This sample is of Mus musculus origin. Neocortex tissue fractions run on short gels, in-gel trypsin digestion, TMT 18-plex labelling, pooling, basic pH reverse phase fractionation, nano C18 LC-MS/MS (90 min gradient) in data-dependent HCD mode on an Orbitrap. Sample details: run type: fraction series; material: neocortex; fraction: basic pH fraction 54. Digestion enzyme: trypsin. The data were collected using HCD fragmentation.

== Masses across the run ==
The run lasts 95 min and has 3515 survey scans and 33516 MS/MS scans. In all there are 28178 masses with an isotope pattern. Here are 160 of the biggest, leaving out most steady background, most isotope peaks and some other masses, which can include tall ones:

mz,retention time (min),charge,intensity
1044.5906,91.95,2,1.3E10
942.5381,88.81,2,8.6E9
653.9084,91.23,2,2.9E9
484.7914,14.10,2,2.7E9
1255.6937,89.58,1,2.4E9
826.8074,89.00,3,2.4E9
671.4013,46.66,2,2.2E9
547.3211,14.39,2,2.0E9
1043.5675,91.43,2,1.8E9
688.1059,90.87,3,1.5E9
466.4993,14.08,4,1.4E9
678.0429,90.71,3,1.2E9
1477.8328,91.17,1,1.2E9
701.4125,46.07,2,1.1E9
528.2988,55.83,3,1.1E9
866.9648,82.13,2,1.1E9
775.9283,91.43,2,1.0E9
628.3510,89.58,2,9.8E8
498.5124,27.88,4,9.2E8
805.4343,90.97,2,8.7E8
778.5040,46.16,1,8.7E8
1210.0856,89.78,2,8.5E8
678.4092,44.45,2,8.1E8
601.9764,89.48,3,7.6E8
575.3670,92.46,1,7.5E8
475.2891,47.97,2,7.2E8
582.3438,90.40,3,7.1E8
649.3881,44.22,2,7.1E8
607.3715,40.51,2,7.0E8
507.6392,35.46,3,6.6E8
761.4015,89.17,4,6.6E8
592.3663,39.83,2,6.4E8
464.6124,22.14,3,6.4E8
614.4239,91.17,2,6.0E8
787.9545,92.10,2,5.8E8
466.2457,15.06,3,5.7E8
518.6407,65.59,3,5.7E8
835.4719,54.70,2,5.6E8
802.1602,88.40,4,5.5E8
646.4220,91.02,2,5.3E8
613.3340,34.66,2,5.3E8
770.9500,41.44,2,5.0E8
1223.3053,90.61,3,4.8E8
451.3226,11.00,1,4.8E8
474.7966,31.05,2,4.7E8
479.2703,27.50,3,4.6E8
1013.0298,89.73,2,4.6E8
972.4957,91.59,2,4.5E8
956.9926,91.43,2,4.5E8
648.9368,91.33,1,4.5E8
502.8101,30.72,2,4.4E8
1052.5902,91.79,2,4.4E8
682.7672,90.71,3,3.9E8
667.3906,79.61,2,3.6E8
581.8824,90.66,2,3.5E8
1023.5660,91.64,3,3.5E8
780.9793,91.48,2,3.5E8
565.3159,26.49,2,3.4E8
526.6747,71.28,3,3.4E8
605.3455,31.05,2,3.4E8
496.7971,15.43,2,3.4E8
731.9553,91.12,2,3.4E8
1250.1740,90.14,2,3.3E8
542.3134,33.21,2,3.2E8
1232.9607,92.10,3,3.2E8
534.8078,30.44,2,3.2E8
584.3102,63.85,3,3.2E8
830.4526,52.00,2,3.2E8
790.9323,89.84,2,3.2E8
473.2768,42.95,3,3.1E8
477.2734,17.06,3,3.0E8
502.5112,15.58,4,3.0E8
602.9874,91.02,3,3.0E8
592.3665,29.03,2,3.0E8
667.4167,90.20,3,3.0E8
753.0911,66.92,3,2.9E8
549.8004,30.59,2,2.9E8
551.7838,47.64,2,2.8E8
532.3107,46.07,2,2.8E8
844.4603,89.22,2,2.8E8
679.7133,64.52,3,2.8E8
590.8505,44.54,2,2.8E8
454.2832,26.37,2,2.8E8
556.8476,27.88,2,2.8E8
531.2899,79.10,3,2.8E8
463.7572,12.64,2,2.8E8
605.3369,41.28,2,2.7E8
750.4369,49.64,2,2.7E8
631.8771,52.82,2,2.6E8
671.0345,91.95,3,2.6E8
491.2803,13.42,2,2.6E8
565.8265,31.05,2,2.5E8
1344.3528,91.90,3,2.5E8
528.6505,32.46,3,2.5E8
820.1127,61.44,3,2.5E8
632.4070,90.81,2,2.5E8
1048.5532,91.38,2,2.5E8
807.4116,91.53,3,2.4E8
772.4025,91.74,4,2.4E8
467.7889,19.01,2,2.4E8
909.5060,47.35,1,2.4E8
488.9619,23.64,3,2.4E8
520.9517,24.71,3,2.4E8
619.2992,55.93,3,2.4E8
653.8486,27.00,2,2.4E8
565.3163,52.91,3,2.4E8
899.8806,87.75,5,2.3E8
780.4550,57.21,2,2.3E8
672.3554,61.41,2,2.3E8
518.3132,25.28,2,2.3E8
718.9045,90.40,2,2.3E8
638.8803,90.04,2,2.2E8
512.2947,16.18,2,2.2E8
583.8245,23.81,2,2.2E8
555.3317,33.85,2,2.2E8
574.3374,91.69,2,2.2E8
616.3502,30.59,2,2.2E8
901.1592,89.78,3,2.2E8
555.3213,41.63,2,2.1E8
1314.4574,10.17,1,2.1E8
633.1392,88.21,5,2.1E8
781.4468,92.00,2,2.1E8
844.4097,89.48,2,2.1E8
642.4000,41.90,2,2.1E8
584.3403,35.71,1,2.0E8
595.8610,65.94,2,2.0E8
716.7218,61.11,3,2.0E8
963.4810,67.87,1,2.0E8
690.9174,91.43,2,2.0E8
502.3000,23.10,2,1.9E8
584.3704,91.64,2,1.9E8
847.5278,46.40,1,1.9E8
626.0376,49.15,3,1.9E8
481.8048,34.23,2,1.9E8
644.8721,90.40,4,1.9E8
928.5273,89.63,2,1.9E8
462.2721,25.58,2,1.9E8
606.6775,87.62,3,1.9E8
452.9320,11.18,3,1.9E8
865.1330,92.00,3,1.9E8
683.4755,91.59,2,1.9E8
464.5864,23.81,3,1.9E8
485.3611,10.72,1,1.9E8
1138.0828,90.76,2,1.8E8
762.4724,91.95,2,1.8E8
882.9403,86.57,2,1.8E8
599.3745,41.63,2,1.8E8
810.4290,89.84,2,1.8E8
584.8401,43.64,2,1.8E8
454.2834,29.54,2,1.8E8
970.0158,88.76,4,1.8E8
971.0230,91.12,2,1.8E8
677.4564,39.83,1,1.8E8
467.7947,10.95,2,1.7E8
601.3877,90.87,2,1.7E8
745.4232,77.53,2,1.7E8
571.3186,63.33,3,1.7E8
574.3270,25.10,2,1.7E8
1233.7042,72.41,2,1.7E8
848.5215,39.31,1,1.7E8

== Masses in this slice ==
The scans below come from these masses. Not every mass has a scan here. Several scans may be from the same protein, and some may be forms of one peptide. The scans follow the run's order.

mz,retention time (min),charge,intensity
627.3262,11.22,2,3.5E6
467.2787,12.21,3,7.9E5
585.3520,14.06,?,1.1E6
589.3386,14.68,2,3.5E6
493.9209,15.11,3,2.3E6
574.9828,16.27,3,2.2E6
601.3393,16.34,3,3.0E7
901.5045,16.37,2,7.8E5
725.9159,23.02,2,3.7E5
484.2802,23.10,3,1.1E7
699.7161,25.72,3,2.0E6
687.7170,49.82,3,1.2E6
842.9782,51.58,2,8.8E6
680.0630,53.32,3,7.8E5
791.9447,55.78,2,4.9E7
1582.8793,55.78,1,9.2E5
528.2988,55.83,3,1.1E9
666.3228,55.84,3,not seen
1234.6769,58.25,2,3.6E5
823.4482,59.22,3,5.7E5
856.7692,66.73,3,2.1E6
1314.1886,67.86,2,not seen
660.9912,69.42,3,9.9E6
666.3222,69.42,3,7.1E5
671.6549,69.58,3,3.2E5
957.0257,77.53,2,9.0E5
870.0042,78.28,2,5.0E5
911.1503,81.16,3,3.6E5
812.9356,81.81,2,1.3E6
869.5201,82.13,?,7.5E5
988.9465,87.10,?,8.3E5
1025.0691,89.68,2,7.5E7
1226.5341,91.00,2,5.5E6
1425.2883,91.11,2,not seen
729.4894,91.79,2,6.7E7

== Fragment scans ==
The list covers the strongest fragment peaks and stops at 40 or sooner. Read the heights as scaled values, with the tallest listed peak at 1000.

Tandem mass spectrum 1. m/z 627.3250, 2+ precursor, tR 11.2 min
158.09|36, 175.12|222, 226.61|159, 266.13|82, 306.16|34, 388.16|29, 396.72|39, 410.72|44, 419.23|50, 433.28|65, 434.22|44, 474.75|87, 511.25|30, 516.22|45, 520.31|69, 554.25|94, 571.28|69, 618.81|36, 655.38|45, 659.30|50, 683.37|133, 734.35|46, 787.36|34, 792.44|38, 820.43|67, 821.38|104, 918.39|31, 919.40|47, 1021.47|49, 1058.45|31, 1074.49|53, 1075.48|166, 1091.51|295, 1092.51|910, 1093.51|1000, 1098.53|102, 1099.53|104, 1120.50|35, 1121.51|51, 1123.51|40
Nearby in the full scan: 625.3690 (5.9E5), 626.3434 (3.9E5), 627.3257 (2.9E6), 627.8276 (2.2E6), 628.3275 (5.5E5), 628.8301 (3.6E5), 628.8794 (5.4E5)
Top hit: [TMTpro]-QSYHQMR, very high, 99%
Ion assignments:
- 158.09: y_1-NH3
- 175.12: y_1
- 306.16: y_2
- 388.16: internal SYH
- 410.72: b_4++
- 433.28: b_1
- 434.22: y_3
- 474.75: b_5++
- 516.22: internal SYHQ
- 520.31: b_2
- 554.25: y_4-NH3
- 571.28: y_4
- 618.81: parent-NH3++
- 655.38: a_3
- 683.37: b_3
- 734.35: y_5
- 792.44: a_4
- 820.43: b_4
- 821.38: y_6

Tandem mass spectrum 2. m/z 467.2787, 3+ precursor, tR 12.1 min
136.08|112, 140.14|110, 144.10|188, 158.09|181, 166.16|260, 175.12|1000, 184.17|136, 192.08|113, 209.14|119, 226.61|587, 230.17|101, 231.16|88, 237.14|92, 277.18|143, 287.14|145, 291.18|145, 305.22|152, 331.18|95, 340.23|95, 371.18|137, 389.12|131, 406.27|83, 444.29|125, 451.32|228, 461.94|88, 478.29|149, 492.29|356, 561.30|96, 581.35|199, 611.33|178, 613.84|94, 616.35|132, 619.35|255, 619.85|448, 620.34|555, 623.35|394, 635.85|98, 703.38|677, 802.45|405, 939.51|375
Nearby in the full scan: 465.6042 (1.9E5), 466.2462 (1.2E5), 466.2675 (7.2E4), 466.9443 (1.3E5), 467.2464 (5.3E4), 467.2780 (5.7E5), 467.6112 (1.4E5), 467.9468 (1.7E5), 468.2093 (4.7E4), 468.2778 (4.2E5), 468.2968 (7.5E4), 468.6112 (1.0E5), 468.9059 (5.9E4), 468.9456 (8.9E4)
Top hit: [TMTpro]-RHVSAQLER, very high, 99%
Ion assignments:
- 158.09: y_1-NH3
- 175.12: y_1
- 209.14: internal HV-CO
- 231.16: b_1++
- 237.14: internal HV
- 287.14: y_2-NH3
- 291.18: b_2-NH3++
- 305.22: whole tag
- 492.29: b_6++
- 581.35: b_2-NH3
- 616.35: y_5
- 703.38: y_6
- 802.45: y_7
- 939.51: y_8

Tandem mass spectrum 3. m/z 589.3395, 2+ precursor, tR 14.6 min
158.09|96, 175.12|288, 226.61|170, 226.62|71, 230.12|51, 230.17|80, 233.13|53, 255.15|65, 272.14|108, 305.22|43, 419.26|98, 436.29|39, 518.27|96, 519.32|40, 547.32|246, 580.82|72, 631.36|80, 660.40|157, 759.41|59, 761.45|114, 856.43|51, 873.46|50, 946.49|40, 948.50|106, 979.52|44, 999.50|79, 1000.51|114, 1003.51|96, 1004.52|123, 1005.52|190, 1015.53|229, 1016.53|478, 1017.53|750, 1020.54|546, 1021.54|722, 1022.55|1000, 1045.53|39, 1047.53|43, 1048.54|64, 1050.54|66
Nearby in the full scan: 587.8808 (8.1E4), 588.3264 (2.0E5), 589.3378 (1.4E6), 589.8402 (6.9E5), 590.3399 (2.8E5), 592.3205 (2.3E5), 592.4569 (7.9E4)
Top hit: [TMTpro]-NQLTQNR, very high, 99%
Ion assignments:
- 158.09: y_1-NH3
- 175.12: y_1
- 272.14: y_2-NH3
- 305.22: whole tag
- 419.26: b_1
- 518.27: y_4
- 519.32: a_2
- 547.32: b_2
- 580.82: parent-NH3++
- 631.36: y_5
- 660.40: b_3
- 759.41: y_6
- 761.45: b_4

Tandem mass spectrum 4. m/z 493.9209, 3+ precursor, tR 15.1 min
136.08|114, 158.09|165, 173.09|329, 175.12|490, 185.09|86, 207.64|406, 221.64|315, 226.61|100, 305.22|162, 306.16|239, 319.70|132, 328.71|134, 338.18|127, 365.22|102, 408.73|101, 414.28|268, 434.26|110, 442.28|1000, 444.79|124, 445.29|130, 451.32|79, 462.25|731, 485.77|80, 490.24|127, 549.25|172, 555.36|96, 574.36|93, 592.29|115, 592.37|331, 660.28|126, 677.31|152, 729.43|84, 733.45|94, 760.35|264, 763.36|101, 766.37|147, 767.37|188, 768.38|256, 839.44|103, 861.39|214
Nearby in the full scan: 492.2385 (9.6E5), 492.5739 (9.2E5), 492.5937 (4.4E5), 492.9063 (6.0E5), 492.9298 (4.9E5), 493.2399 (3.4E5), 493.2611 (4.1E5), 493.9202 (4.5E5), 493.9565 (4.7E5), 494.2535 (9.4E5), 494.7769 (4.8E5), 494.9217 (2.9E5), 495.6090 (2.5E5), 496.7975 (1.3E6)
Top hit: [TMTpro]-HLTM[Oxidation]QNEMR, very high, 99%
Ion assignments:
- 158.09: y_1-NH3
- 175.12: y_1
- 221.64: b_1++
- 305.22: whole tag
- 306.16: y_2
- 319.70: b_3-H2O++
- 328.71: b_3++
- 414.28: a_1
- 442.28: b_1
- 549.25: y_4
- 555.36: b_2
- 660.28: y_5-NH3
- 677.31: y_5
- 760.35: y_6-CH4SO
- 861.39: y_7-CH4SO

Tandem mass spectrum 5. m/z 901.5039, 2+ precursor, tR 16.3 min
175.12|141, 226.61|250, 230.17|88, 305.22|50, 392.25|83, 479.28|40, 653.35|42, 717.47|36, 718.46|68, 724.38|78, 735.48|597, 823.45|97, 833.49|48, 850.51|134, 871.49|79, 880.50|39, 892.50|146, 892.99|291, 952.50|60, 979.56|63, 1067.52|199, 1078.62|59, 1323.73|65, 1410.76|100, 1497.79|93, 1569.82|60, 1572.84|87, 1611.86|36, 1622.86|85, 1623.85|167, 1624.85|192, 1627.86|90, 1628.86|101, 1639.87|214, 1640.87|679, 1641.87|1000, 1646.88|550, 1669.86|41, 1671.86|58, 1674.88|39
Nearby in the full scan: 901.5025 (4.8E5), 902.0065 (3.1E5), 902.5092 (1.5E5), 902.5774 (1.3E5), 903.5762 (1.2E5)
Top hit: [TMTpro]-SSSSAVEDQK[TMTpro]R, very high, 99%
Ion assignments:
- 175.12: y_1
- 305.22: whole tag
- 392.25: b_1
- 479.28: b_2
- 653.35: b_4
- 717.47: y_3-H2O
- 718.46: y_3-NH3
- 724.38: b_5
- 735.48: y_3
- 823.45: b_6
- 833.49: y_4-NH3
- 850.51: y_4
- 892.50: parent-H2O++
- 892.99: parent-NH3++
- 952.50: b_7
- 979.56: y_5
- 1067.52: b_8
- 1078.62: y_6
- 1323.73: y_9
- 1410.76: y_10

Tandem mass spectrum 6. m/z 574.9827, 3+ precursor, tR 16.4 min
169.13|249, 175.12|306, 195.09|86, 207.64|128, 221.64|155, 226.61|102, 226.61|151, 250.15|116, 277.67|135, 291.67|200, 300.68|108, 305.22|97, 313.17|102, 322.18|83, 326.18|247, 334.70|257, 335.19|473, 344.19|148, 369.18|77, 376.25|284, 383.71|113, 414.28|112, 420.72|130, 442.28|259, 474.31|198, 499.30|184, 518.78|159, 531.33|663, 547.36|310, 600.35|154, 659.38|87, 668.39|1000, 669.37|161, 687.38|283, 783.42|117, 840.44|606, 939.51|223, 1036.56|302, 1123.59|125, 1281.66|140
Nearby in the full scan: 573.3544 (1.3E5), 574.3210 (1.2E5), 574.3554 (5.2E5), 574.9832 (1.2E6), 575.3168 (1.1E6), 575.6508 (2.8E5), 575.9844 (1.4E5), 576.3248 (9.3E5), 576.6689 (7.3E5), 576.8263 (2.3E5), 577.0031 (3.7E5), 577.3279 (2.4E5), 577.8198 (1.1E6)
Top hit: [TMTpro]-HGTSPVGDHGSLVR, very high, 99%
Ion assignments:
- 175.12: y_1
- 195.09: internal HG
- 221.64: b_1++
- 250.15: b_2++
- 291.67: b_3-H2O++
- 300.68: b_3++
- 305.22: whole tag
- 326.18: y_6-NH3++
- 334.70: y_6++
- 335.19: b_4-H2O++
- 344.19: b_4++
- 369.18: internal PVGD
- 383.71: b_5-H2O++
- 414.28: a_1
- 420.72: y_8++
- 442.28: b_1
- 474.31: y_4
- 499.30: b_2
- 518.78: y_10++
- 531.33: y_5
- 600.35: b_3
- 659.38: a_4
- 668.39: y_6
- 669.37: b_4-H2O
- 687.38: b_4
- 783.42: y_7
- 840.44: y_8
- 939.51: y_9
- 1036.56: y_10
- 1123.59: y_11
- 1281.66: y_13

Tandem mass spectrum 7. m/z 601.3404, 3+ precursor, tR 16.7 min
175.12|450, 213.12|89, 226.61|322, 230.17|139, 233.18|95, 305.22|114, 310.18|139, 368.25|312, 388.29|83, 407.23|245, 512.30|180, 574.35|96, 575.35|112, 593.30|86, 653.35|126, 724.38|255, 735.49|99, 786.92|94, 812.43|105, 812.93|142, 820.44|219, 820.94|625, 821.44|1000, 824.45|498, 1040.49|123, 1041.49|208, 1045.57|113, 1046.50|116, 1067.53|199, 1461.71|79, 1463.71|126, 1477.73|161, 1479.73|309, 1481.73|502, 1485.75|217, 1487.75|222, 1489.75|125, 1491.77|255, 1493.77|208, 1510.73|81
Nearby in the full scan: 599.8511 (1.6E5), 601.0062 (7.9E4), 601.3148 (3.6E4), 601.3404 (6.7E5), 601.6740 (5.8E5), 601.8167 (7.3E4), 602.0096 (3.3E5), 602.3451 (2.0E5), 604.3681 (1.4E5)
Same neutral mass as scan 5, in a different charge state and at about the same time. The peaks in common include that scan's b_4, b_5, b_8, y_1 and y_3.
Top hit: [TMTpro]-SSSSAVEDQK[TMTpro]R, high, 90%
Ion assignments:
- 175.12: y_1
- 305.22: whole tag
- 368.25: y_3++
- 653.35: b_4
- 724.38: b_5
- 735.49: y_3
- 1067.53: b_8

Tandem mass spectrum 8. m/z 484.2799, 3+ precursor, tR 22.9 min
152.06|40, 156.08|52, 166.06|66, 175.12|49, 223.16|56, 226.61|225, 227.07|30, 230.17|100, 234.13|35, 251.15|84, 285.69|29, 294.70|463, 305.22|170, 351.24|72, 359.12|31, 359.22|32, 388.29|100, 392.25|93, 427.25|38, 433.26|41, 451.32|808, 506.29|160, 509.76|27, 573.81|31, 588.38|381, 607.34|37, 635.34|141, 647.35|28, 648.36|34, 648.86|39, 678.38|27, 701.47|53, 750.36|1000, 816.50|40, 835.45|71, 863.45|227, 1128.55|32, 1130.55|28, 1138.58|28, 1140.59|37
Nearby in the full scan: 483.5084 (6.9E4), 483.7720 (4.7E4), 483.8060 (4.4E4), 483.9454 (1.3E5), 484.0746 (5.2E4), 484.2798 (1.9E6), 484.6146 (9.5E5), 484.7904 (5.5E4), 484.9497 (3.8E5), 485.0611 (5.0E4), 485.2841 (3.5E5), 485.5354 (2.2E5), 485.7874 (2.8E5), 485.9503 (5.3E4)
Top hit: [TMTpro]-SNEDLHK[TMTpro], very high, 99%
Ion assignments:
- 223.16: internal LH-CO
- 251.15: internal LH
- 294.70: y_2++
- 305.22: whole tag
- 351.24: y_3++
- 359.12: internal NED
- 392.25: b_1
- 451.32: y_1
- 506.29: b_2
- 588.38: y_2
- 607.34: a_3
- 635.34: b_3
- 701.47: y_3
- 750.36: b_4
- 816.50: y_4
- 835.45: a_5
- 863.45: b_5

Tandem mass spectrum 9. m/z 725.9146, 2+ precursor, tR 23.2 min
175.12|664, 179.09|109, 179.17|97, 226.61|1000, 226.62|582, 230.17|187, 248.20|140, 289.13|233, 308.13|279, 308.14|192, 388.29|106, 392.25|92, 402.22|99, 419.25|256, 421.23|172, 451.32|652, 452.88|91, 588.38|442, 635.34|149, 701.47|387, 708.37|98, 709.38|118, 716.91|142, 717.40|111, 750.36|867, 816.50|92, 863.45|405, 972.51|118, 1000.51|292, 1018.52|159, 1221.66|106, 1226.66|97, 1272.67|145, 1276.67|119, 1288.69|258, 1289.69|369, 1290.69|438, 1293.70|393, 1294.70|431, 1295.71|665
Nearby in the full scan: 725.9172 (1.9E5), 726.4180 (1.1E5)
Same neutral mass as scan 8, in a different charge state and at about the same time. The peaks in common include scan 8's b_1, b_3, b_4, b_5, y_1, y_2, y_3 and y_4.
Top hit: [TMTpro]-SNEDLHK[TMTpro], very high, 99%
Ion assignments:
- 392.25: b_1
- 451.32: y_1
- 588.38: y_2
- 635.34: b_3
- 701.47: y_3
- 716.91: parent-H2O++
- 717.40: parent-NH3++
- 750.36: b_4
- 816.50: y_4
- 863.45: b_5
- 972.51: a_6
- 1000.51: b_6

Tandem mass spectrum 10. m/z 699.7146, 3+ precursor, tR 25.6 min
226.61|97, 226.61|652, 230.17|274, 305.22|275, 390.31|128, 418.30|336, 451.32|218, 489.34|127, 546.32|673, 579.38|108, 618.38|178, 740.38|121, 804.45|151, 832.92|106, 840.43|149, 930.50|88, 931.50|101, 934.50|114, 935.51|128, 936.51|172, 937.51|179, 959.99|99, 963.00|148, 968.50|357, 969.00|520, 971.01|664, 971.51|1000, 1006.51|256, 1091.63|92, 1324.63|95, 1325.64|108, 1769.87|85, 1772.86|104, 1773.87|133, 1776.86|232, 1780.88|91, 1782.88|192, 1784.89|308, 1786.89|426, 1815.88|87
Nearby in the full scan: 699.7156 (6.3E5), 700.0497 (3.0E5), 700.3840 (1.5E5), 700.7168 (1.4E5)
Top hit: [TMTpro]-LAEGESDNRNQQK[TMTpro], very high, 99%
Ion assignments:
- 305.22: whole tag
- 390.31: a_1
- 418.30: b_1
- 451.32: y_1
- 489.34: b_2
- 546.32: y_6++
- 579.38: y_2
- 618.38: b_3
- 740.38: y_10++
- 804.45: b_5
- 840.43: y_12++
- 1006.51: b_7
- 1091.63: y_6

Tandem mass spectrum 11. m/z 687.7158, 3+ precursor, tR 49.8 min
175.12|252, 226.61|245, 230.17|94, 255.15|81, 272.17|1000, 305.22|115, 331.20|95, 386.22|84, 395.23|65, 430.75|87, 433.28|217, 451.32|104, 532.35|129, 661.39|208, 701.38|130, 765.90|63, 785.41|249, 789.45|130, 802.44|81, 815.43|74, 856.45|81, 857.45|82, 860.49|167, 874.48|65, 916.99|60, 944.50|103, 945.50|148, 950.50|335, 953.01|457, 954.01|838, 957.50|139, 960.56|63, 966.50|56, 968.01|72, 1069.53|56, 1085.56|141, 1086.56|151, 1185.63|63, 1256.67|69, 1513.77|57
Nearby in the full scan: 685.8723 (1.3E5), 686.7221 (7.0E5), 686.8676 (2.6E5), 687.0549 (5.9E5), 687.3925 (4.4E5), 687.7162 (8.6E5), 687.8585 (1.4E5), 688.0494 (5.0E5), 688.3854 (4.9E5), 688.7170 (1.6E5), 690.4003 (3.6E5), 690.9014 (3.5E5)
Top hit: [TMTpro]-QVEQAVQTAPYRGGPR, very high, 99%
Ion assignments:
- 175.12: y_1
- 255.15: y_2-NH3
- 272.17: y_2
- 305.22: whole tag
- 386.22: y_4
- 433.28: b_1
- 532.35: b_2
- 661.39: b_3
- 785.41: y_7-NH3
- 789.45: b_4
- 802.44: y_7
- 856.45: y_8-NH3
- 857.45: y_8-NH3 isotope
- 860.49: b_5
- 957.50: y_9-NH3
- 1085.56: y_10-NH3
- 1086.56: y_10-NH3 isotope

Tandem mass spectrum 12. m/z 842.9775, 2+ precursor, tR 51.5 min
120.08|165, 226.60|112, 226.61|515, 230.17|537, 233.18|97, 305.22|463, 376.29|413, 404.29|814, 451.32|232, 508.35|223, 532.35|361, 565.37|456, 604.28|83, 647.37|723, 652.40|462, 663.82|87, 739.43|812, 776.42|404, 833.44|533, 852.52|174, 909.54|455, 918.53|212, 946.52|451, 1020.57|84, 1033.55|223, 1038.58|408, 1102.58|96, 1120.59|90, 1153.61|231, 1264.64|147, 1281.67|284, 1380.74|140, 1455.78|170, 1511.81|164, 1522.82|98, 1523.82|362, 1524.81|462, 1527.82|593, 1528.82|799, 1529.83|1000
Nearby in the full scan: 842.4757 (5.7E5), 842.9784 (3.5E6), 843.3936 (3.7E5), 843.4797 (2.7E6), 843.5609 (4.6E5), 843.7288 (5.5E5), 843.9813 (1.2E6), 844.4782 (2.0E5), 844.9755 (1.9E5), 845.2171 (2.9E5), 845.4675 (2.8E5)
Top hit: [TMTpro]-VQDEGISSGGK[TMTpro], very high, 99%
Ion assignments:
- 305.22: whole tag
- 376.29: a_1
- 404.29: b_1
- 451.32: y_1
- 508.35: y_2
- 532.35: b_2
- 565.37: y_3
- 647.37: b_3
- 652.40: y_4
- 739.43: y_5
- 776.42: b_4
- 833.44: b_5
- 852.52: y_6
- 909.54: y_7
- 918.53: a_6
- 946.52: b_6
- 1020.57: y_8-H2O
- 1033.55: b_7
- 1038.58: y_8
- 1102.58: b_8-H2O
- 1120.59: b_8
- 1153.61: y_9
- 1264.64: y_10-NH3
- 1281.67: y_10

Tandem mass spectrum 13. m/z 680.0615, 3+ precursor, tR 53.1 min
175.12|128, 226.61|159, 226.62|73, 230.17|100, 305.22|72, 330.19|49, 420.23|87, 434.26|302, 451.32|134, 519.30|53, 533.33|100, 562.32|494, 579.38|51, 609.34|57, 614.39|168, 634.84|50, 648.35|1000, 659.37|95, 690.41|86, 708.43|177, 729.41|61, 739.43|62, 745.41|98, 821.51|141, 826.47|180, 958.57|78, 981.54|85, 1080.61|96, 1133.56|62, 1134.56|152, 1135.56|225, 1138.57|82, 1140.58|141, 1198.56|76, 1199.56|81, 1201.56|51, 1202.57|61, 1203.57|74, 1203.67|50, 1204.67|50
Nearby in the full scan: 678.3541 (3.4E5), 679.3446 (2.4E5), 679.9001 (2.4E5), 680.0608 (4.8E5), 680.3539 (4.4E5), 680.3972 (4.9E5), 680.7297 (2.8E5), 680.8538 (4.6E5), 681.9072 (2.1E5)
Top hit: [TMTpro]-EQPPPQVHIEQK[TMTpro], very high, 99%
Ion assignments:
- 305.22: whole tag
- 420.23: internal QPPP
- 434.26: b_1
- 451.32: y_1
- 519.30: internal PPPQV
- 562.32: b_2
- 579.38: y_2
- 609.34: b_8++
- 659.37: b_3
- 690.41: y_9++
- 708.43: y_3
- 821.51: y_4
- 958.57: y_5
- 981.54: b_6
- 1080.61: b_7

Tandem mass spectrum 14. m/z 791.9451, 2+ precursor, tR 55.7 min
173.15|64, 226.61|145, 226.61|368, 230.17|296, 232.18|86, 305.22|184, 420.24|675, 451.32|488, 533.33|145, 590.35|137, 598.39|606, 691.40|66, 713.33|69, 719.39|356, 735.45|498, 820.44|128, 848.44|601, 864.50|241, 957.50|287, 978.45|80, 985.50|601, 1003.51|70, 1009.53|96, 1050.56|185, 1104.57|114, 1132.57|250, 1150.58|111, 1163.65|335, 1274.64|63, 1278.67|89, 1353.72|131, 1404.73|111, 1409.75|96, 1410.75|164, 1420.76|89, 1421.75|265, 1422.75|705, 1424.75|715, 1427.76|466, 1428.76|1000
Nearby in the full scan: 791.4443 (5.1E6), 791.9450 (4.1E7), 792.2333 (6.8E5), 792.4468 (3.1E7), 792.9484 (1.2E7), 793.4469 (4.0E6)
Top hit: [TMTpro]-DLGEEHFK[TMTpro], very high, 99%
Ion assignments:
- 305.22: whole tag
- 420.24: b_1
- 451.32: y_1
- 533.33: b_2
- 590.35: b_3
- 598.39: y_2
- 691.40: a_4
- 719.39: b_4
- 735.45: y_3
- 820.44: a_5
- 848.44: b_5
- 864.50: y_4
- 957.50: a_6
- 985.50: b_6
- 1050.56: y_6
- 1104.57: a_7
- 1132.57: b_7
- 1163.65: y_7

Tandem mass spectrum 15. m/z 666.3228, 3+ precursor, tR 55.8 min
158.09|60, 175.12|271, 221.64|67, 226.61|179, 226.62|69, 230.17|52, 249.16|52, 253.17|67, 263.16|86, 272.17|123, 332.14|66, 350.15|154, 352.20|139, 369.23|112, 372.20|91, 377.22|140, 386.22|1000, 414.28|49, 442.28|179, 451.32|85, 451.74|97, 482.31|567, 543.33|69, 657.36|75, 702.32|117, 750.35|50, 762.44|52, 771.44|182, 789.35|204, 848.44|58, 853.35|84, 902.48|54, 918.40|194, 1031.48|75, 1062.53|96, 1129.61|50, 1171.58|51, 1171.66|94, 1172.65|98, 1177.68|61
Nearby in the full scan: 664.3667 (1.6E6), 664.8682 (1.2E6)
Top hit: [TMTpro]-HTLDMLESSQDNM[Oxidation]R, high, 90%
Ion assignments:
- 158.09: y_1-NH3
- 175.12: y_1
- 221.64: b_1++
- 263.16: b_2-H2O++
- 272.17: b_2++
- 372.20: y_3-CH4SO
- 377.22: b_4-H2O++
- 386.22: b_4++
- 414.28: a_1
- 442.28: b_1
- 451.74: b_5++
- 543.33: b_2
- 702.32: y_6-CH4SO
- 771.44: b_4
- 789.35: y_7-CH4SO
- 853.35: y_7
- 902.48: b_5
- 918.40: y_8-CH4SO
- 1031.48: y_9-CH4SO

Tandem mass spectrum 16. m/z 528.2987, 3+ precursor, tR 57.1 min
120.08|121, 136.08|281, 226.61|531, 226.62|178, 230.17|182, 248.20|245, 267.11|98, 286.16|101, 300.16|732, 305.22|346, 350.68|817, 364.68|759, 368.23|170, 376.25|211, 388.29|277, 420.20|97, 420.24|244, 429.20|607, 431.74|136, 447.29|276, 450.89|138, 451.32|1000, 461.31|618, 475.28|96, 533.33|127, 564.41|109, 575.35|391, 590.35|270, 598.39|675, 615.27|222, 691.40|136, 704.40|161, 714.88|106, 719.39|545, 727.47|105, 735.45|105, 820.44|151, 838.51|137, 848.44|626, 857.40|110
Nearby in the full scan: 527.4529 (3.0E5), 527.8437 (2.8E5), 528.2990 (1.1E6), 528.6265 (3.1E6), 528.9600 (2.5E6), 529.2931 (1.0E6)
The same neutral mass as scan 14, at another charge. Shared peaks include scan 14's b_1, b_2, b_3, b_4, b_5, y_1, y_2 and y_3.
Top hit: [TMTpro]-DLGEEHFK[TMTpro], very high, 99%
Ion assignments:
- 120.08: Imm-F
- 300.16: internal LGE
- 305.22: whole tag
- 368.23: y_3++
- 420.24: b_1
- 429.20: internal LGEE
- 451.32: y_1
- 533.33: b_2
- 590.35: b_3
- 598.39: y_2
- 691.40: a_4
- 719.39: b_4
- 735.45: y_3
- 820.44: a_5
- 848.44: b_5

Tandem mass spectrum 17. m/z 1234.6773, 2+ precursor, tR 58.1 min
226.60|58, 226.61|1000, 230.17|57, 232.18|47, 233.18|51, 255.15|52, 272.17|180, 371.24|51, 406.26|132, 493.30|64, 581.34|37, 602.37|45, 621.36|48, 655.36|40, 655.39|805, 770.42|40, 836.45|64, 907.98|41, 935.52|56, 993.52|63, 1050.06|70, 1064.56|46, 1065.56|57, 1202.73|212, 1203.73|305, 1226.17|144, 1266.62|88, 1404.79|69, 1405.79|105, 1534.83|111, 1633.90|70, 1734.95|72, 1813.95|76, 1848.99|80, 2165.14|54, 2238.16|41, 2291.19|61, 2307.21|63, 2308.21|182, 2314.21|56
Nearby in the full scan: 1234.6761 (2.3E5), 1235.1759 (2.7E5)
Top hit: [TMTpro]-TSQNTVESDK[TMTpro]DGNLVPR, very high, 99%
Ion assignments:
- 255.15: y_2-NH3
- 272.17: y_2
- 371.24: y_3
- 406.26: b_1
- 493.30: b_2
- 581.34: y_5-NH3
- 621.36: b_3
- 655.39: y_6
- 770.42: y_7
- 836.45: b_5
- 935.52: b_6
- 1064.56: b_7
- 1065.56: b_7 isotope
- 1202.73: y_8
- 1203.73: y_8 isotope
- 1226.17: parent-NH3++
- 1266.62: b_9
- 1404.79: y_10
- 1405.79: y_10 isotope
- 1813.95: b_11

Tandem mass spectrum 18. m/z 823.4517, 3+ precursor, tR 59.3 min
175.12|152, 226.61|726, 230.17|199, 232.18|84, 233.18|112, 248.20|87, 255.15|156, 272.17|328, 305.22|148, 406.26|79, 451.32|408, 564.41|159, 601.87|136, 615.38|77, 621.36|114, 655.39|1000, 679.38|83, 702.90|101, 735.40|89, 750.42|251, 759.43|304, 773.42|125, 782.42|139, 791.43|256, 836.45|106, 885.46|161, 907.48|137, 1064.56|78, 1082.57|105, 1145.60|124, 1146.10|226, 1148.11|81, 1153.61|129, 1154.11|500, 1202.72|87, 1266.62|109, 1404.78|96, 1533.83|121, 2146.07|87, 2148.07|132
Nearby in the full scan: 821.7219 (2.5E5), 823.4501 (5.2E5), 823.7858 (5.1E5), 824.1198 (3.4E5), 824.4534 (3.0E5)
The same neutral mass as scan 17, at another charge. Recurring here: that scan's b_3, b_5, b_7, b_9, y_2, y_6, y_8 and y_10.
Top hit: [TMTpro]-TSQNTVESDK[TMTpro]DGNLVPR, very high, 99%
Ion assignments:
- 175.12: y_1
- 255.15: y_2-NH3
- 272.17: y_2
- 305.22: whole tag
- 406.26: b_1
- 601.87: y_8++
- 621.36: b_3
- 655.39: y_6
- 702.90: y_10++
- 735.40: b_4
- 836.45: b_5
- 907.48: b_11++
- 1064.56: b_7
- 1202.72: y_8
- 1266.62: b_9
- 1404.78: y_10
- 1533.83: y_11

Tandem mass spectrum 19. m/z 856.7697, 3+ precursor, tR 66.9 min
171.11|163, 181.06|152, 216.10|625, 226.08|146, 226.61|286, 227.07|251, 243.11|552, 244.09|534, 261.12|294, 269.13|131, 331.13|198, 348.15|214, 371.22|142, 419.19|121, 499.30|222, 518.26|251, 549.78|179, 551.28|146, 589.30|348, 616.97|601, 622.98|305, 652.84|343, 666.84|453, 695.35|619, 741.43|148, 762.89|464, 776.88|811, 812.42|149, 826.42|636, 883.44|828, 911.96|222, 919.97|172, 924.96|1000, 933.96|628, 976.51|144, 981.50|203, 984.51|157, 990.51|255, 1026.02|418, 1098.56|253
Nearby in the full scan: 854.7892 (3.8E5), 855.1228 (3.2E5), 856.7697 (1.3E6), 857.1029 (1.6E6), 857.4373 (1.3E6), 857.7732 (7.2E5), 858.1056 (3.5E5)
Top hit: [TMTpro]-GHLENEGGPHGYVNTLAVASQN, very high, 99%
Ion assignments:
- 171.11: internal AV
- 216.10: internal NT
- 243.11: y_2-H2O
- 244.09: y_2-NH3
- 261.12: y_2
- 331.13: y_3-NH3
- 348.15: y_3
- 371.22: b_4++
- 419.19: y_4
- 499.30: b_2
- 518.26: y_5
- 549.78: b_8++
- 589.30: y_6
- 666.84: b_10++
- 695.35: b_11++
- 741.43: b_4
- 776.88: b_12++
- 826.42: b_13++
- 883.44: b_14++
- 924.96: b_15-H2O++
- 933.96: b_15++
- 981.50: b_16-H2O++
- 984.51: b_6
- 990.51: b_16++
- 1026.02: b_17++
- 1098.56: b_8

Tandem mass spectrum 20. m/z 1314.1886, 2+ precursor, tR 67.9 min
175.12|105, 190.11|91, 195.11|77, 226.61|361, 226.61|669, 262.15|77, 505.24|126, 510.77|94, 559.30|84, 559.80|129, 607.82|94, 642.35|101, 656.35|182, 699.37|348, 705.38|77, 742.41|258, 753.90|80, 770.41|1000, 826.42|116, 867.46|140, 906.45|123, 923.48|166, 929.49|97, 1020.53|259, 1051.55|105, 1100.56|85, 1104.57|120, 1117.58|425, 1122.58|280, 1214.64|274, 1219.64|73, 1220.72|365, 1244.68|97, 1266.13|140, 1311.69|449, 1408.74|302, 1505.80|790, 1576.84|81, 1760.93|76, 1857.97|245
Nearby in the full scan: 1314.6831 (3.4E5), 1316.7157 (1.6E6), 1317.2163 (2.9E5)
Top hit: [TMTpro]-SSYGAPPSAPPPPPPPPPQGGSQR, very high, 99%
Ion assignments:
- 175.12: y_1
- 195.11: internal PP
- 607.82: y_12++
- 642.35: b_3
- 656.35: y_13++
- 699.37: b_4
- 742.41: a_5
- 770.41: b_5
- 826.42: y_8
- 867.46: b_6
- 906.45: y_9-NH3
- 923.48: y_9
- 929.49: y_19++
- 1020.53: y_10
- 1051.55: b_8
- 1100.56: y_11-NH3
- 1104.57: b_9-H2O
- 1117.58: y_11
- 1122.58: b_9
- 1214.64: y_12
- 1219.64: b_10
- 1311.69: y_13
- 1408.74: y_14
- 1505.80: y_15
- 1576.84: y_16
- 1760.93: y_18
- 1857.97: y_19

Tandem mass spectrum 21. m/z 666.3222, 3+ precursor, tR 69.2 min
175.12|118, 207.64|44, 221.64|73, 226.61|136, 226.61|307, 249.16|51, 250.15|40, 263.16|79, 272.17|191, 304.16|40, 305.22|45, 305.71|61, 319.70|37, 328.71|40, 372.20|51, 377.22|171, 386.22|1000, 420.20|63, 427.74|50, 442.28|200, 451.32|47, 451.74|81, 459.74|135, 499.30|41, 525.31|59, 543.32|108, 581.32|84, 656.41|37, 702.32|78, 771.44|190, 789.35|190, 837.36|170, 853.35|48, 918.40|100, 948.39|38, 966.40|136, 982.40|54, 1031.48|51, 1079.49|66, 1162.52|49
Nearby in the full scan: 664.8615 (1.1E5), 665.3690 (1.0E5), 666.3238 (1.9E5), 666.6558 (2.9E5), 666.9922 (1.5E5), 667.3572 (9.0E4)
Same precursor as scan 15, but 13 min later. A modification may sit on another residue here, which would move the fragments between the two sites. The peaks in common include that scan's b_1, b_1++, b_2, b_2++, b_4, b_4++ and y_1.
Top hit: [TMTpro]-HTLDM[Oxidation]LESSQDNMR, very high, 99%
Ion assignments:
- 175.12: y_1
- 221.64: b_1++
- 263.16: b_2-H2O++
- 272.17: b_2++
- 305.22: whole tag
- 319.70: b_3-H2O++
- 328.71: b_3++
- 377.22: b_4-H2O++
- 386.22: b_4++
- 420.20: y_3
- 442.28: b_1
- 459.74: b_5++
- 525.31: b_2-H2O
- 543.32: b_2
- 656.41: b_3
- 771.44: b_4
- 837.36: y_7
- 948.39: y_8-H2O
- 966.40: y_8
- 1079.49: y_9
- 1162.52: y_10-CH4SO

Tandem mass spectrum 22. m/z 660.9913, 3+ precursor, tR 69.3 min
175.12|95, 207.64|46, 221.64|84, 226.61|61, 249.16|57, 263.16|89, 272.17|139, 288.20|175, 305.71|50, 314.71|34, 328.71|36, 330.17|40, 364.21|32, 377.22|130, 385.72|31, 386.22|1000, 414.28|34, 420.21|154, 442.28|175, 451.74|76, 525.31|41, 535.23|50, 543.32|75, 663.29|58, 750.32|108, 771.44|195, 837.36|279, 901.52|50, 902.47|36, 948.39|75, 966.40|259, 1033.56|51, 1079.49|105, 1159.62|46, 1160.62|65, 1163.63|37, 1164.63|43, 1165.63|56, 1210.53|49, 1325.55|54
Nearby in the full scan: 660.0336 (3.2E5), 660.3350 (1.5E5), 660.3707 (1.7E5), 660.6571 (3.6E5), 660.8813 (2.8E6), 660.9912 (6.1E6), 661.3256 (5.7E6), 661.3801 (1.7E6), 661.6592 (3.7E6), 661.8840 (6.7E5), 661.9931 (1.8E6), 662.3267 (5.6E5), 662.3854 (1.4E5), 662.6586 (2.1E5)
Compared with scan 21, this peptide measures about 15.99 Da lighter. Shared peaks include that scan's b_3++, b_4, b_4++, y_1, y_3, y_7, y_8 and y_9. Shifted by that mass, divided by the ion's charge: scan 21's b_5++ to 451.74.
Top hit: [TMTpro]-HTLDMLESSQDNMR, very high, 99%
Ion assignments:
- 175.12: y_1
- 221.64: b_1++
- 263.16: b_2-H2O++
- 272.17: b_2++
- 328.71: b_3++
- 330.17: internal TLD
- 377.22: b_4-H2O++
- 386.22: b_4++
- 414.28: a_1
- 420.21: y_3
- 442.28: b_1
- 451.74: b_5++
- 525.31: b_2-H2O
- 535.23: y_4
- 543.32: b_2
- 663.29: y_5
- 750.32: y_6
- 771.44: b_4
- 837.36: y_7
- 902.47: b_5
- 948.39: y_8-H2O
- 966.40: y_8
- 1079.49: y_9
- 1210.53: y_10
- 1325.55: y_11

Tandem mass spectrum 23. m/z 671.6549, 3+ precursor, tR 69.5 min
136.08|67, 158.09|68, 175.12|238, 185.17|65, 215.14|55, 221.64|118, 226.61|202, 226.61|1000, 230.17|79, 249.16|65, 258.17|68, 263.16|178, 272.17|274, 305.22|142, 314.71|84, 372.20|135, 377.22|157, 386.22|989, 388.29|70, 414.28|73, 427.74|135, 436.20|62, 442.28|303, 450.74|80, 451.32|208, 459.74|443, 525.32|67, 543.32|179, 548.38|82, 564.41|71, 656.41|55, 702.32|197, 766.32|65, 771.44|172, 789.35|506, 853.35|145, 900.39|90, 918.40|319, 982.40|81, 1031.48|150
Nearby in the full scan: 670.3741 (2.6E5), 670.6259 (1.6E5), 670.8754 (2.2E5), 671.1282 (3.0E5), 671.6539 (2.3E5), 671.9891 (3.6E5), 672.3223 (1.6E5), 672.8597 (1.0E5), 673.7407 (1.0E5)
Relative to scan 15, this peptide measures about 16.00 Da heavier. Recurring here: scan 15's b_1, b_1++, b_2, b_2++, b_4, b_4++, y_1 and y_7. Moved by the same mass, divided by the ion's charge: scan 15's b_5++ to 459.74.
Top hit: [TMTpro]-HTLDM[Oxidation]LESSQDNM[Oxidation]R, very high, 99%
Ion assignments:
- 158.09: y_1-NH3
- 175.12: y_1
- 215.14: internal TL
- 221.64: b_1++
- 263.16: b_2-H2O++
- 272.17: b_2++
- 305.22: whole tag
- 372.20: y_3-CH4SO
- 377.22: b_4-H2O++
- 386.22: b_4++
- 414.28: a_1
- 436.20: y_3
- 442.28: b_1
- 450.74: b_5-H2O++
- 459.74: b_5++
- 525.32: b_2-H2O
- 543.32: b_2
- 656.41: b_3
- 702.32: y_6-CH4SO
- 766.32: y_6
- 771.44: b_4
- 789.35: y_7-CH4SO
- 853.35: y_7
- 918.40: y_8-CH4SO
- 982.40: y_8
- 1031.48: y_9-CH4SO

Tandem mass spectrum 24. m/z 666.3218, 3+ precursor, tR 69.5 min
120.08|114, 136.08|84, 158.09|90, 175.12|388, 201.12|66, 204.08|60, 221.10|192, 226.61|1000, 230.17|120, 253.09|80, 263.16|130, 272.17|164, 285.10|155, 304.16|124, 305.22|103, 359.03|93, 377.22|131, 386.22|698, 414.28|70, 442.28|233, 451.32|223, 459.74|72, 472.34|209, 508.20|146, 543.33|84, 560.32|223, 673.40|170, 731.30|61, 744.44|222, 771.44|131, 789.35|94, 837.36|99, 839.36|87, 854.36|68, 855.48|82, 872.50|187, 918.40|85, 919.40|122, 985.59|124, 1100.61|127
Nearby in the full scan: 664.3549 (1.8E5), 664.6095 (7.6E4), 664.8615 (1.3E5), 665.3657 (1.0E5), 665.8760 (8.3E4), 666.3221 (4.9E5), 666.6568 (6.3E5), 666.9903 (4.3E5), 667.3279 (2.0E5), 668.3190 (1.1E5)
The same precursor as scan 21 and at about the same time. The peaks in common include that scan's b_1, b_2, b_2++, b_4, b_4++, b_5++, y_1 and y_7.
Top hit: [TMTpro]-HTLDM[Oxidation]LESSQDNMR, high, 90%
Ion assignments:
- 158.09: y_1-NH3
- 175.12: y_1
- 263.16: b_2-H2O++
- 272.17: b_2++
- 305.22: whole tag
- 377.22: b_4-H2O++
- 386.22: b_4++
- 414.28: a_1
- 442.28: b_1
- 459.74: b_5++
- 543.33: b_2
- 771.44: b_4
- 837.36: y_7

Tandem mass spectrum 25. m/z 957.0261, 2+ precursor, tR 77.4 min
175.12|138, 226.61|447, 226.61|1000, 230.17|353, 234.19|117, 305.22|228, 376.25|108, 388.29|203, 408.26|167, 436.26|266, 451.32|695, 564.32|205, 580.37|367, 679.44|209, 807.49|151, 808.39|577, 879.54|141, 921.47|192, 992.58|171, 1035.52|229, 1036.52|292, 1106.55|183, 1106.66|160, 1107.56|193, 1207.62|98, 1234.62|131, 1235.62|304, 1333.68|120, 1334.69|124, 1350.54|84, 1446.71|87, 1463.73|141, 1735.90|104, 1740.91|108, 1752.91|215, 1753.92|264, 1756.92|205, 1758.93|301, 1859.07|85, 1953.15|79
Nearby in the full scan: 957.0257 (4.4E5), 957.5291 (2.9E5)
Top hit: [TMTpro]-MQEDLNAQVEK[TMTpro], very high, 99%
Ion assignments:
- 305.22: whole tag
- 408.26: a_1
- 436.26: b_1
- 451.32: y_1
- 564.32: b_2
- 580.37: y_2
- 679.44: y_3
- 807.49: y_4
- 808.39: b_4
- 921.47: b_5
- 992.58: y_6
- 1035.52: b_6
- 1036.52: b_6 isotope
- 1106.55: b_7
- 1107.56: b_7 isotope
- 1234.62: b_8
- 1333.68: b_9
- 1334.69: b_9 isotope

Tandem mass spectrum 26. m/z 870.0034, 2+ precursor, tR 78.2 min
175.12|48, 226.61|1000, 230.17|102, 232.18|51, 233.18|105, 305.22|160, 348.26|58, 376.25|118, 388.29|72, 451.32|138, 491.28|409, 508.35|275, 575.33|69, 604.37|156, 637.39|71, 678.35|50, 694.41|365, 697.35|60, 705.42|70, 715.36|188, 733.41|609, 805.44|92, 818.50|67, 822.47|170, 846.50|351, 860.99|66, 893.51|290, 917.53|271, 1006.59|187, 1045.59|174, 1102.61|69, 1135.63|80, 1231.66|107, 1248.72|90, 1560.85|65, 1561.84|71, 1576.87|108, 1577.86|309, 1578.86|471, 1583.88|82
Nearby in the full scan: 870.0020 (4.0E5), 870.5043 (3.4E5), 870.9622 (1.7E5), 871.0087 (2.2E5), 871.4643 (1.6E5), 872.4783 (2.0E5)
Top hit: [TMTpro]-ADLELAQGEGK[TMTpro], very high, 99%
Ion assignments:
- 305.22: whole tag
- 348.26: a_1
- 376.25: b_1
- 451.32: y_1
- 491.28: b_2
- 508.35: y_2
- 604.37: b_3
- 637.39: y_3
- 694.41: y_4
- 705.42: a_4
- 733.41: b_4
- 805.44: y_5-NH3
- 818.50: a_5
- 822.47: y_5
- 846.50: b_5
- 860.99: parent-H2O++
- 893.51: y_6
- 917.53: b_6
- 1006.59: y_7
- 1045.59: b_7
- 1102.61: b_8
- 1135.63: y_8
- 1231.66: b_9
- 1248.72: y_9

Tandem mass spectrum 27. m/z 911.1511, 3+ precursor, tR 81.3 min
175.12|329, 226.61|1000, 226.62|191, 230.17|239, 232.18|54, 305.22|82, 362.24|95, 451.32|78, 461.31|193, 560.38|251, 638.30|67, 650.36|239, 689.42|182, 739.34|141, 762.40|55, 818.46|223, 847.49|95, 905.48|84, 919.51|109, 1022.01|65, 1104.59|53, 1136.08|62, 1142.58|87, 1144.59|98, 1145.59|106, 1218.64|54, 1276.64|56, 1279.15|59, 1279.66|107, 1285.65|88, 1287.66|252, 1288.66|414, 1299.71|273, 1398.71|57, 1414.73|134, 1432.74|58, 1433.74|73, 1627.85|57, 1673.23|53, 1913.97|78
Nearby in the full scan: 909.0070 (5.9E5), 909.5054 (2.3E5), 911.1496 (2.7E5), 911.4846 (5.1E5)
Top hit: [TMTpro]-GVVEETANNVDAGK[TMTpro]TSNFDR, very high, 99%
Ion assignments:
- 175.12: y_1
- 305.22: whole tag
- 362.24: b_1
- 461.31: b_2
- 560.38: b_3
- 638.30: y_5
- 650.36: y_9++
- 689.42: b_4
- 739.34: y_6
- 818.46: b_5
- 905.48: parent-NH3+++
- 919.51: b_6
- 1022.01: y_16++
- 1104.59: b_8
- 1136.08: y_18++
- 1218.64: b_9
- 1279.15: b_19++
- 1279.66: b_19++ isotope
- 1299.71: y_9
- 1414.73: y_10
- 1432.74: b_11
- 1433.74: b_11 isotope
- 1627.85: y_12
- 1913.97: y_15

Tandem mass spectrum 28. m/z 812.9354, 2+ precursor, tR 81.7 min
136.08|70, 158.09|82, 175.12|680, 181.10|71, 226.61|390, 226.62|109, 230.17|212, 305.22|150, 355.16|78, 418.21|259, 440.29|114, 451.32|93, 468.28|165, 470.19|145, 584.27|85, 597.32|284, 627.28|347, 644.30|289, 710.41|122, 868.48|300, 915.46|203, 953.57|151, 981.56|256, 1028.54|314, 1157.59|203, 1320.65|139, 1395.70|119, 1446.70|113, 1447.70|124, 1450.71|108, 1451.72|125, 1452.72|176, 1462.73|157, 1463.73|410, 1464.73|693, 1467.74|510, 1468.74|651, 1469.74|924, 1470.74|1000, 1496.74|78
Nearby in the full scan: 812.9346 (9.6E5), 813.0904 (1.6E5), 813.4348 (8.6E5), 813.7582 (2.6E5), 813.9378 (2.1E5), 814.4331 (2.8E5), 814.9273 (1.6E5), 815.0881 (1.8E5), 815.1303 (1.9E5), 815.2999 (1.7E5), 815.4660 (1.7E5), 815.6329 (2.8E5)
Top hit: [TMTpro]-YELTGLPEQDR, very high, 99%
Ion assignments:
- 136.08: Imm-Y
- 158.09: y_1-NH3
- 175.12: y_1
- 305.22: whole tag
- 355.16: internal PEQ
- 418.21: y_3
- 440.29: a_1
- 468.28: b_1
- 470.19: internal PEQD
- 597.32: b_2
- 627.28: y_5-NH3
- 644.30: y_5
- 710.41: b_3
- 868.48: b_5
- 915.46: y_8
- 953.57: a_6
- 981.56: b_6
- 1028.54: y_9
- 1157.59: y_10

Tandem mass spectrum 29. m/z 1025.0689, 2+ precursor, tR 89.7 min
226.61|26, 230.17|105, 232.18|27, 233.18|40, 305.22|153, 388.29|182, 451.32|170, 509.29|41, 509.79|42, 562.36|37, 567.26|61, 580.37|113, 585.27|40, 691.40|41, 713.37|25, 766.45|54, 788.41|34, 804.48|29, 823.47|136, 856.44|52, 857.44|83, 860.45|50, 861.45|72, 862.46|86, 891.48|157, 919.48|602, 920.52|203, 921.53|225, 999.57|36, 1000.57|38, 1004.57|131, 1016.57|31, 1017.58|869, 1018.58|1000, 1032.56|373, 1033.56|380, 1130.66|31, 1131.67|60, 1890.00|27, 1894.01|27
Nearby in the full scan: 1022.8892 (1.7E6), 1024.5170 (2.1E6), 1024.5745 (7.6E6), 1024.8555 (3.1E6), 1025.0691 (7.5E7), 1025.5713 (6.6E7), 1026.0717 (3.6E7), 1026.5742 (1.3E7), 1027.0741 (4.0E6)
Top hit: [Acetyl]-ADEEK[TMTpro]LPPGWEK[TMTpro], very high, 99%
Ion assignments:
- 305.22: whole tag
- 451.32: y_1
- 509.29: y_6++
- 509.79: y_6++ isotope
- 562.36: y_2-H2O
- 567.26: internal PPGWE
- 580.37: y_2
- 691.40: internal EEK[TMTpro]
- 766.45: y_3
- 804.48: internal EEK[TMTpro]L
- 823.47: y_4
- 891.48: a_5
- 919.48: b_5
- 920.52: y_5
- 921.53: y_5 isotope
- 999.57: y_6-H2O
- 1000.57: y_6-H2O isotope
- 1004.57: a_6
- 1017.58: y_6
- 1018.58: y_6 isotope
- 1032.56: b_6
- 1033.56: b_6 isotope
- 1130.66: y_7

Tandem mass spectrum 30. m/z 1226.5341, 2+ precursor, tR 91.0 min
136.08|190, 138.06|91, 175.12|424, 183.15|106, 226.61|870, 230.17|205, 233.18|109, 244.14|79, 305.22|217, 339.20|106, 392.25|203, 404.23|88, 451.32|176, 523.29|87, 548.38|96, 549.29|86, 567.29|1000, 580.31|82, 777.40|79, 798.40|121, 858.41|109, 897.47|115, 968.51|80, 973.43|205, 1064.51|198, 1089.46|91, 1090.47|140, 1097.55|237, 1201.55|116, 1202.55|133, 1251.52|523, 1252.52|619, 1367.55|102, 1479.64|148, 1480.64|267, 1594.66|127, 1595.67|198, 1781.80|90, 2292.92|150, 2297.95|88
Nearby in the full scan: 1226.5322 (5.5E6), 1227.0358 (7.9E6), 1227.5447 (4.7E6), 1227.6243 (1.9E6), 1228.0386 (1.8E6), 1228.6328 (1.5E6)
Top hit: [TMTpro]-SMGYDDLDYGMMSDYGTAR, very high, 99%
Ion assignments:
- 136.08: Imm-Y
- 175.12: y_1
- 305.22: whole tag
- 392.25: b_1
- 404.23: y_4
- 523.29: b_2
- 549.29: y_5-H2O
- 567.29: y_5
- 580.31: b_3
- 858.41: b_5
- 973.43: b_6
- 1201.55: b_8
- 1202.55: b_8 isotope
- 1251.52: y_11
- 1252.52: y_11 isotope
- 1479.64: y_13
- 1594.66: y_14
- 1595.67: y_14 isotope

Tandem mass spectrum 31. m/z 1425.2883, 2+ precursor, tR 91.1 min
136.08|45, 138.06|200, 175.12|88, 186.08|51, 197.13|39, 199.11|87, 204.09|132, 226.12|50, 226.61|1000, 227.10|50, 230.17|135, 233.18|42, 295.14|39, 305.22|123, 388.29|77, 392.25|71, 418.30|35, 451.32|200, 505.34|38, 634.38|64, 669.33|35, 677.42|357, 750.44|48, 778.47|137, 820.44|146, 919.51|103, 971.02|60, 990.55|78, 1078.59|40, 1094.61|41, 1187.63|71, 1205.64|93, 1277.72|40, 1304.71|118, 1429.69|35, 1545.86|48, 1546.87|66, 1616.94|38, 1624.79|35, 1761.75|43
Top hit: [TMTpro]-SLEGEVASQVPNTLNEVTPEK[TMTpro], very high, 99%
Ion assignments:
- 305.22: whole tag
- 392.25: b_1
- 451.32: y_1
- 505.34: b_2
- 634.38: b_3
- 669.33: internal PNTLNE
- 677.42: y_3
- 778.47: y_4
- 820.44: b_5
- 919.51: b_6
- 990.55: b_7
- 1187.63: b_9-H2O
- 1205.64: b_9
- 1304.71: b_10
- 1545.86: y_11
- 1546.87: y_11 isotope

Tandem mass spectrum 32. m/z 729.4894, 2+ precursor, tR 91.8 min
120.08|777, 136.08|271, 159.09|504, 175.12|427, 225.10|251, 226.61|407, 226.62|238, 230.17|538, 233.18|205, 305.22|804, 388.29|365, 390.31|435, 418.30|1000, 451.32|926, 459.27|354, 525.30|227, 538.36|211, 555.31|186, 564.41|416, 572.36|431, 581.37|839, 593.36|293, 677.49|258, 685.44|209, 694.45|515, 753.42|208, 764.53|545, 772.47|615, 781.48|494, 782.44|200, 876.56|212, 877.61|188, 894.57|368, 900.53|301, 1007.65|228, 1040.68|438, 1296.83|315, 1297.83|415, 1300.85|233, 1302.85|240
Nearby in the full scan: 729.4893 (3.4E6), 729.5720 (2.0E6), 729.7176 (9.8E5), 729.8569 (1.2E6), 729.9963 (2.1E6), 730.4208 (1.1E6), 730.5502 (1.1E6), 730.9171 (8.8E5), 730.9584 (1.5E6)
Top hit: [TMTpro]-IYISLLK[TMTpro], very high, 99%
Ion assignments:
- 136.08: Imm-Y
- 305.22: whole tag
- 390.31: a_1
- 418.30: b_1
- 451.32: y_1
- 564.41: y_2
- 581.37: b_2
- 677.49: y_3
- 694.45: b_3
- 764.53: y_4
- 781.48: b_4
- 876.56: b_5-H2O
- 877.61: y_5
- 894.57: b_5
- 1007.65: b_6
- 1040.68: y_6

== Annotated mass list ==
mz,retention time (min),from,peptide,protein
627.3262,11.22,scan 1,[TMTpro]-QSYHQMR,Ildr2
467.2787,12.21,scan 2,[TMTpro]-RHVSAQLER,Ctnnd1
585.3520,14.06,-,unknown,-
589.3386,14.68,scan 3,[TMTpro]-NQLTQNR,Mta2
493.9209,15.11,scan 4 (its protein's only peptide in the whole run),[TMTpro]-HLTM[Oxidation]QNEMR,Plgrkt (rests on one peptide)
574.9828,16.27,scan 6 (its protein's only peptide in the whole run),[TMTpro]-HGTSPVGDHGSLVR,Kcnq2 (or a close relative) (rests on one peptide)
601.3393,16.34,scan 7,[TMTpro]-SSSSAVEDQK[TMTpro]R,Bsn
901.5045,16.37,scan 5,[TMTpro]-SSSSAVEDQK[TMTpro]R,Bsn
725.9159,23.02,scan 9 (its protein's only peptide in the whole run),[TMTpro]-SNEDLHK[TMTpro],Mrpl47 (rests on one peptide)
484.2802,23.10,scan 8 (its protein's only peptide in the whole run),[TMTpro]-SNEDLHK[TMTpro],Mrpl47 (rests on one peptide)
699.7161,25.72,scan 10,[TMTpro]-LAEGESDNRNQQK[TMTpro],Mta2
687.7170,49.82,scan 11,[TMTpro]-QVEQAVQTAPYRGGPR,Bsn
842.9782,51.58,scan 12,[TMTpro]-VQDEGISSGGK[TMTpro],Rtn3
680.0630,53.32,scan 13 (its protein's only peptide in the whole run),[TMTpro]-EQPPPQVHIEQK[TMTpro],Ecm1 (rests on one peptide)
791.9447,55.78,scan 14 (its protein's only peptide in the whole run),[TMTpro]-DLGEEHFK[TMTpro],"ALB of Bos taurus, a contaminant (rests on one peptide)"
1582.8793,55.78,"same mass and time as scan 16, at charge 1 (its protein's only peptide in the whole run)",[TMTpro]-DLGEEHFK[TMTpro],"ALB of Bos taurus, a contaminant (rests on one peptide)"
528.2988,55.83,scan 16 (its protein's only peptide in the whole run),[TMTpro]-DLGEEHFK[TMTpro],"ALB of Bos taurus, a contaminant (rests on one peptide)"
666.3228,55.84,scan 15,[TMTpro]-HTLDMLESSQDNM[Oxidation]R,Plcl2
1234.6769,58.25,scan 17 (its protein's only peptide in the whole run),[TMTpro]-TSQNTVESDK[TMTpro]DGNLVPR,Kalrn (or a close relative) (rests on one peptide)
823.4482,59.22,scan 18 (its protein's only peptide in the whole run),[TMTpro]-TSQNTVESDK[TMTpro]DGNLVPR,Kalrn (or a close relative) (rests on one peptide)
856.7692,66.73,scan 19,[TMTpro]-GHLENEGGPHGYVNTLAVASQN,Tmem121b
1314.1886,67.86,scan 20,[TMTpro]-SSYGAPPSAPPPPPPPPPQGGSQR,Tmem121b
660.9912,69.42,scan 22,[TMTpro]-HTLDMLESSQDNMR,Plcl2
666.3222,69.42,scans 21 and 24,[TMTpro]-HTLDM[Oxidation]LESSQDNMR,Plcl2
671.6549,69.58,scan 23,[TMTpro]-HTLDM[Oxidation]LESSQDNM[Oxidation]R,Plcl2
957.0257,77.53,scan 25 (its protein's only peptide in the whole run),[TMTpro]-MQEDLNAQVEK[TMTpro],Selenos (rests on one peptide)
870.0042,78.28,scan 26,[TMTpro]-ADLELAQGEGK[TMTpro],Pcnt
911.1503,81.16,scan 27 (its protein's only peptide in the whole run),[TMTpro]-GVVEETANNVDAGK[TMTpro]TSNFDR,Bltp1 (rests on one peptide)
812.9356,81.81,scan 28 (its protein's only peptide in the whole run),[TMTpro]-YELTGLPEQDR,Abl2 (rests on one peptide)
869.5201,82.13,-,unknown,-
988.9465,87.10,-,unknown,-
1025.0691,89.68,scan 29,[Acetyl]-ADEEK[TMTpro]LPPGWEK[TMTpro],Pin1
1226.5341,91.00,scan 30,[TMTpro]-SMGYDDLDYGMMSDYGTAR,Ctnnd1
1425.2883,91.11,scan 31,[TMTpro]-SLEGEVASQVPNTLNEVTPEK[TMTpro],Rtn3
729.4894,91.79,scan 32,[TMTpro]-IYISLLK[TMTpro],Ctnnd1

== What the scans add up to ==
- Scans 2, 30 and 32: 3 peptides of Catenin delta-1 (Ctnnd1, P30999). These scans cover residues 35-43, 288-306 and 667-673 of its 938 residues.
- Scans 3 and 10: 2 peptides of Metastasis-associated protein MTA2 (Mta2, Q9R190). These scans cover residues 161-173 and 545-551 of its 668 residues.
- Scans 5, 7 and 11: 2 peptides of Protein bassoon (Bsn, O88737). These scans cover residues 765-775 and 1781-1796 of its 3942 residues.
- Scans 12 and 31: 2 peptides of Reticulon-3 (Rtn3, Q9ES97). These scans cover residues 529-549 and 697-707 of its 964 residues.
- Scans 19 and 20: 2 peptides of Transmembrane protein 121B (Tmem121b, Q99MX7). These scans cover residues 527-572 of its 572 residues.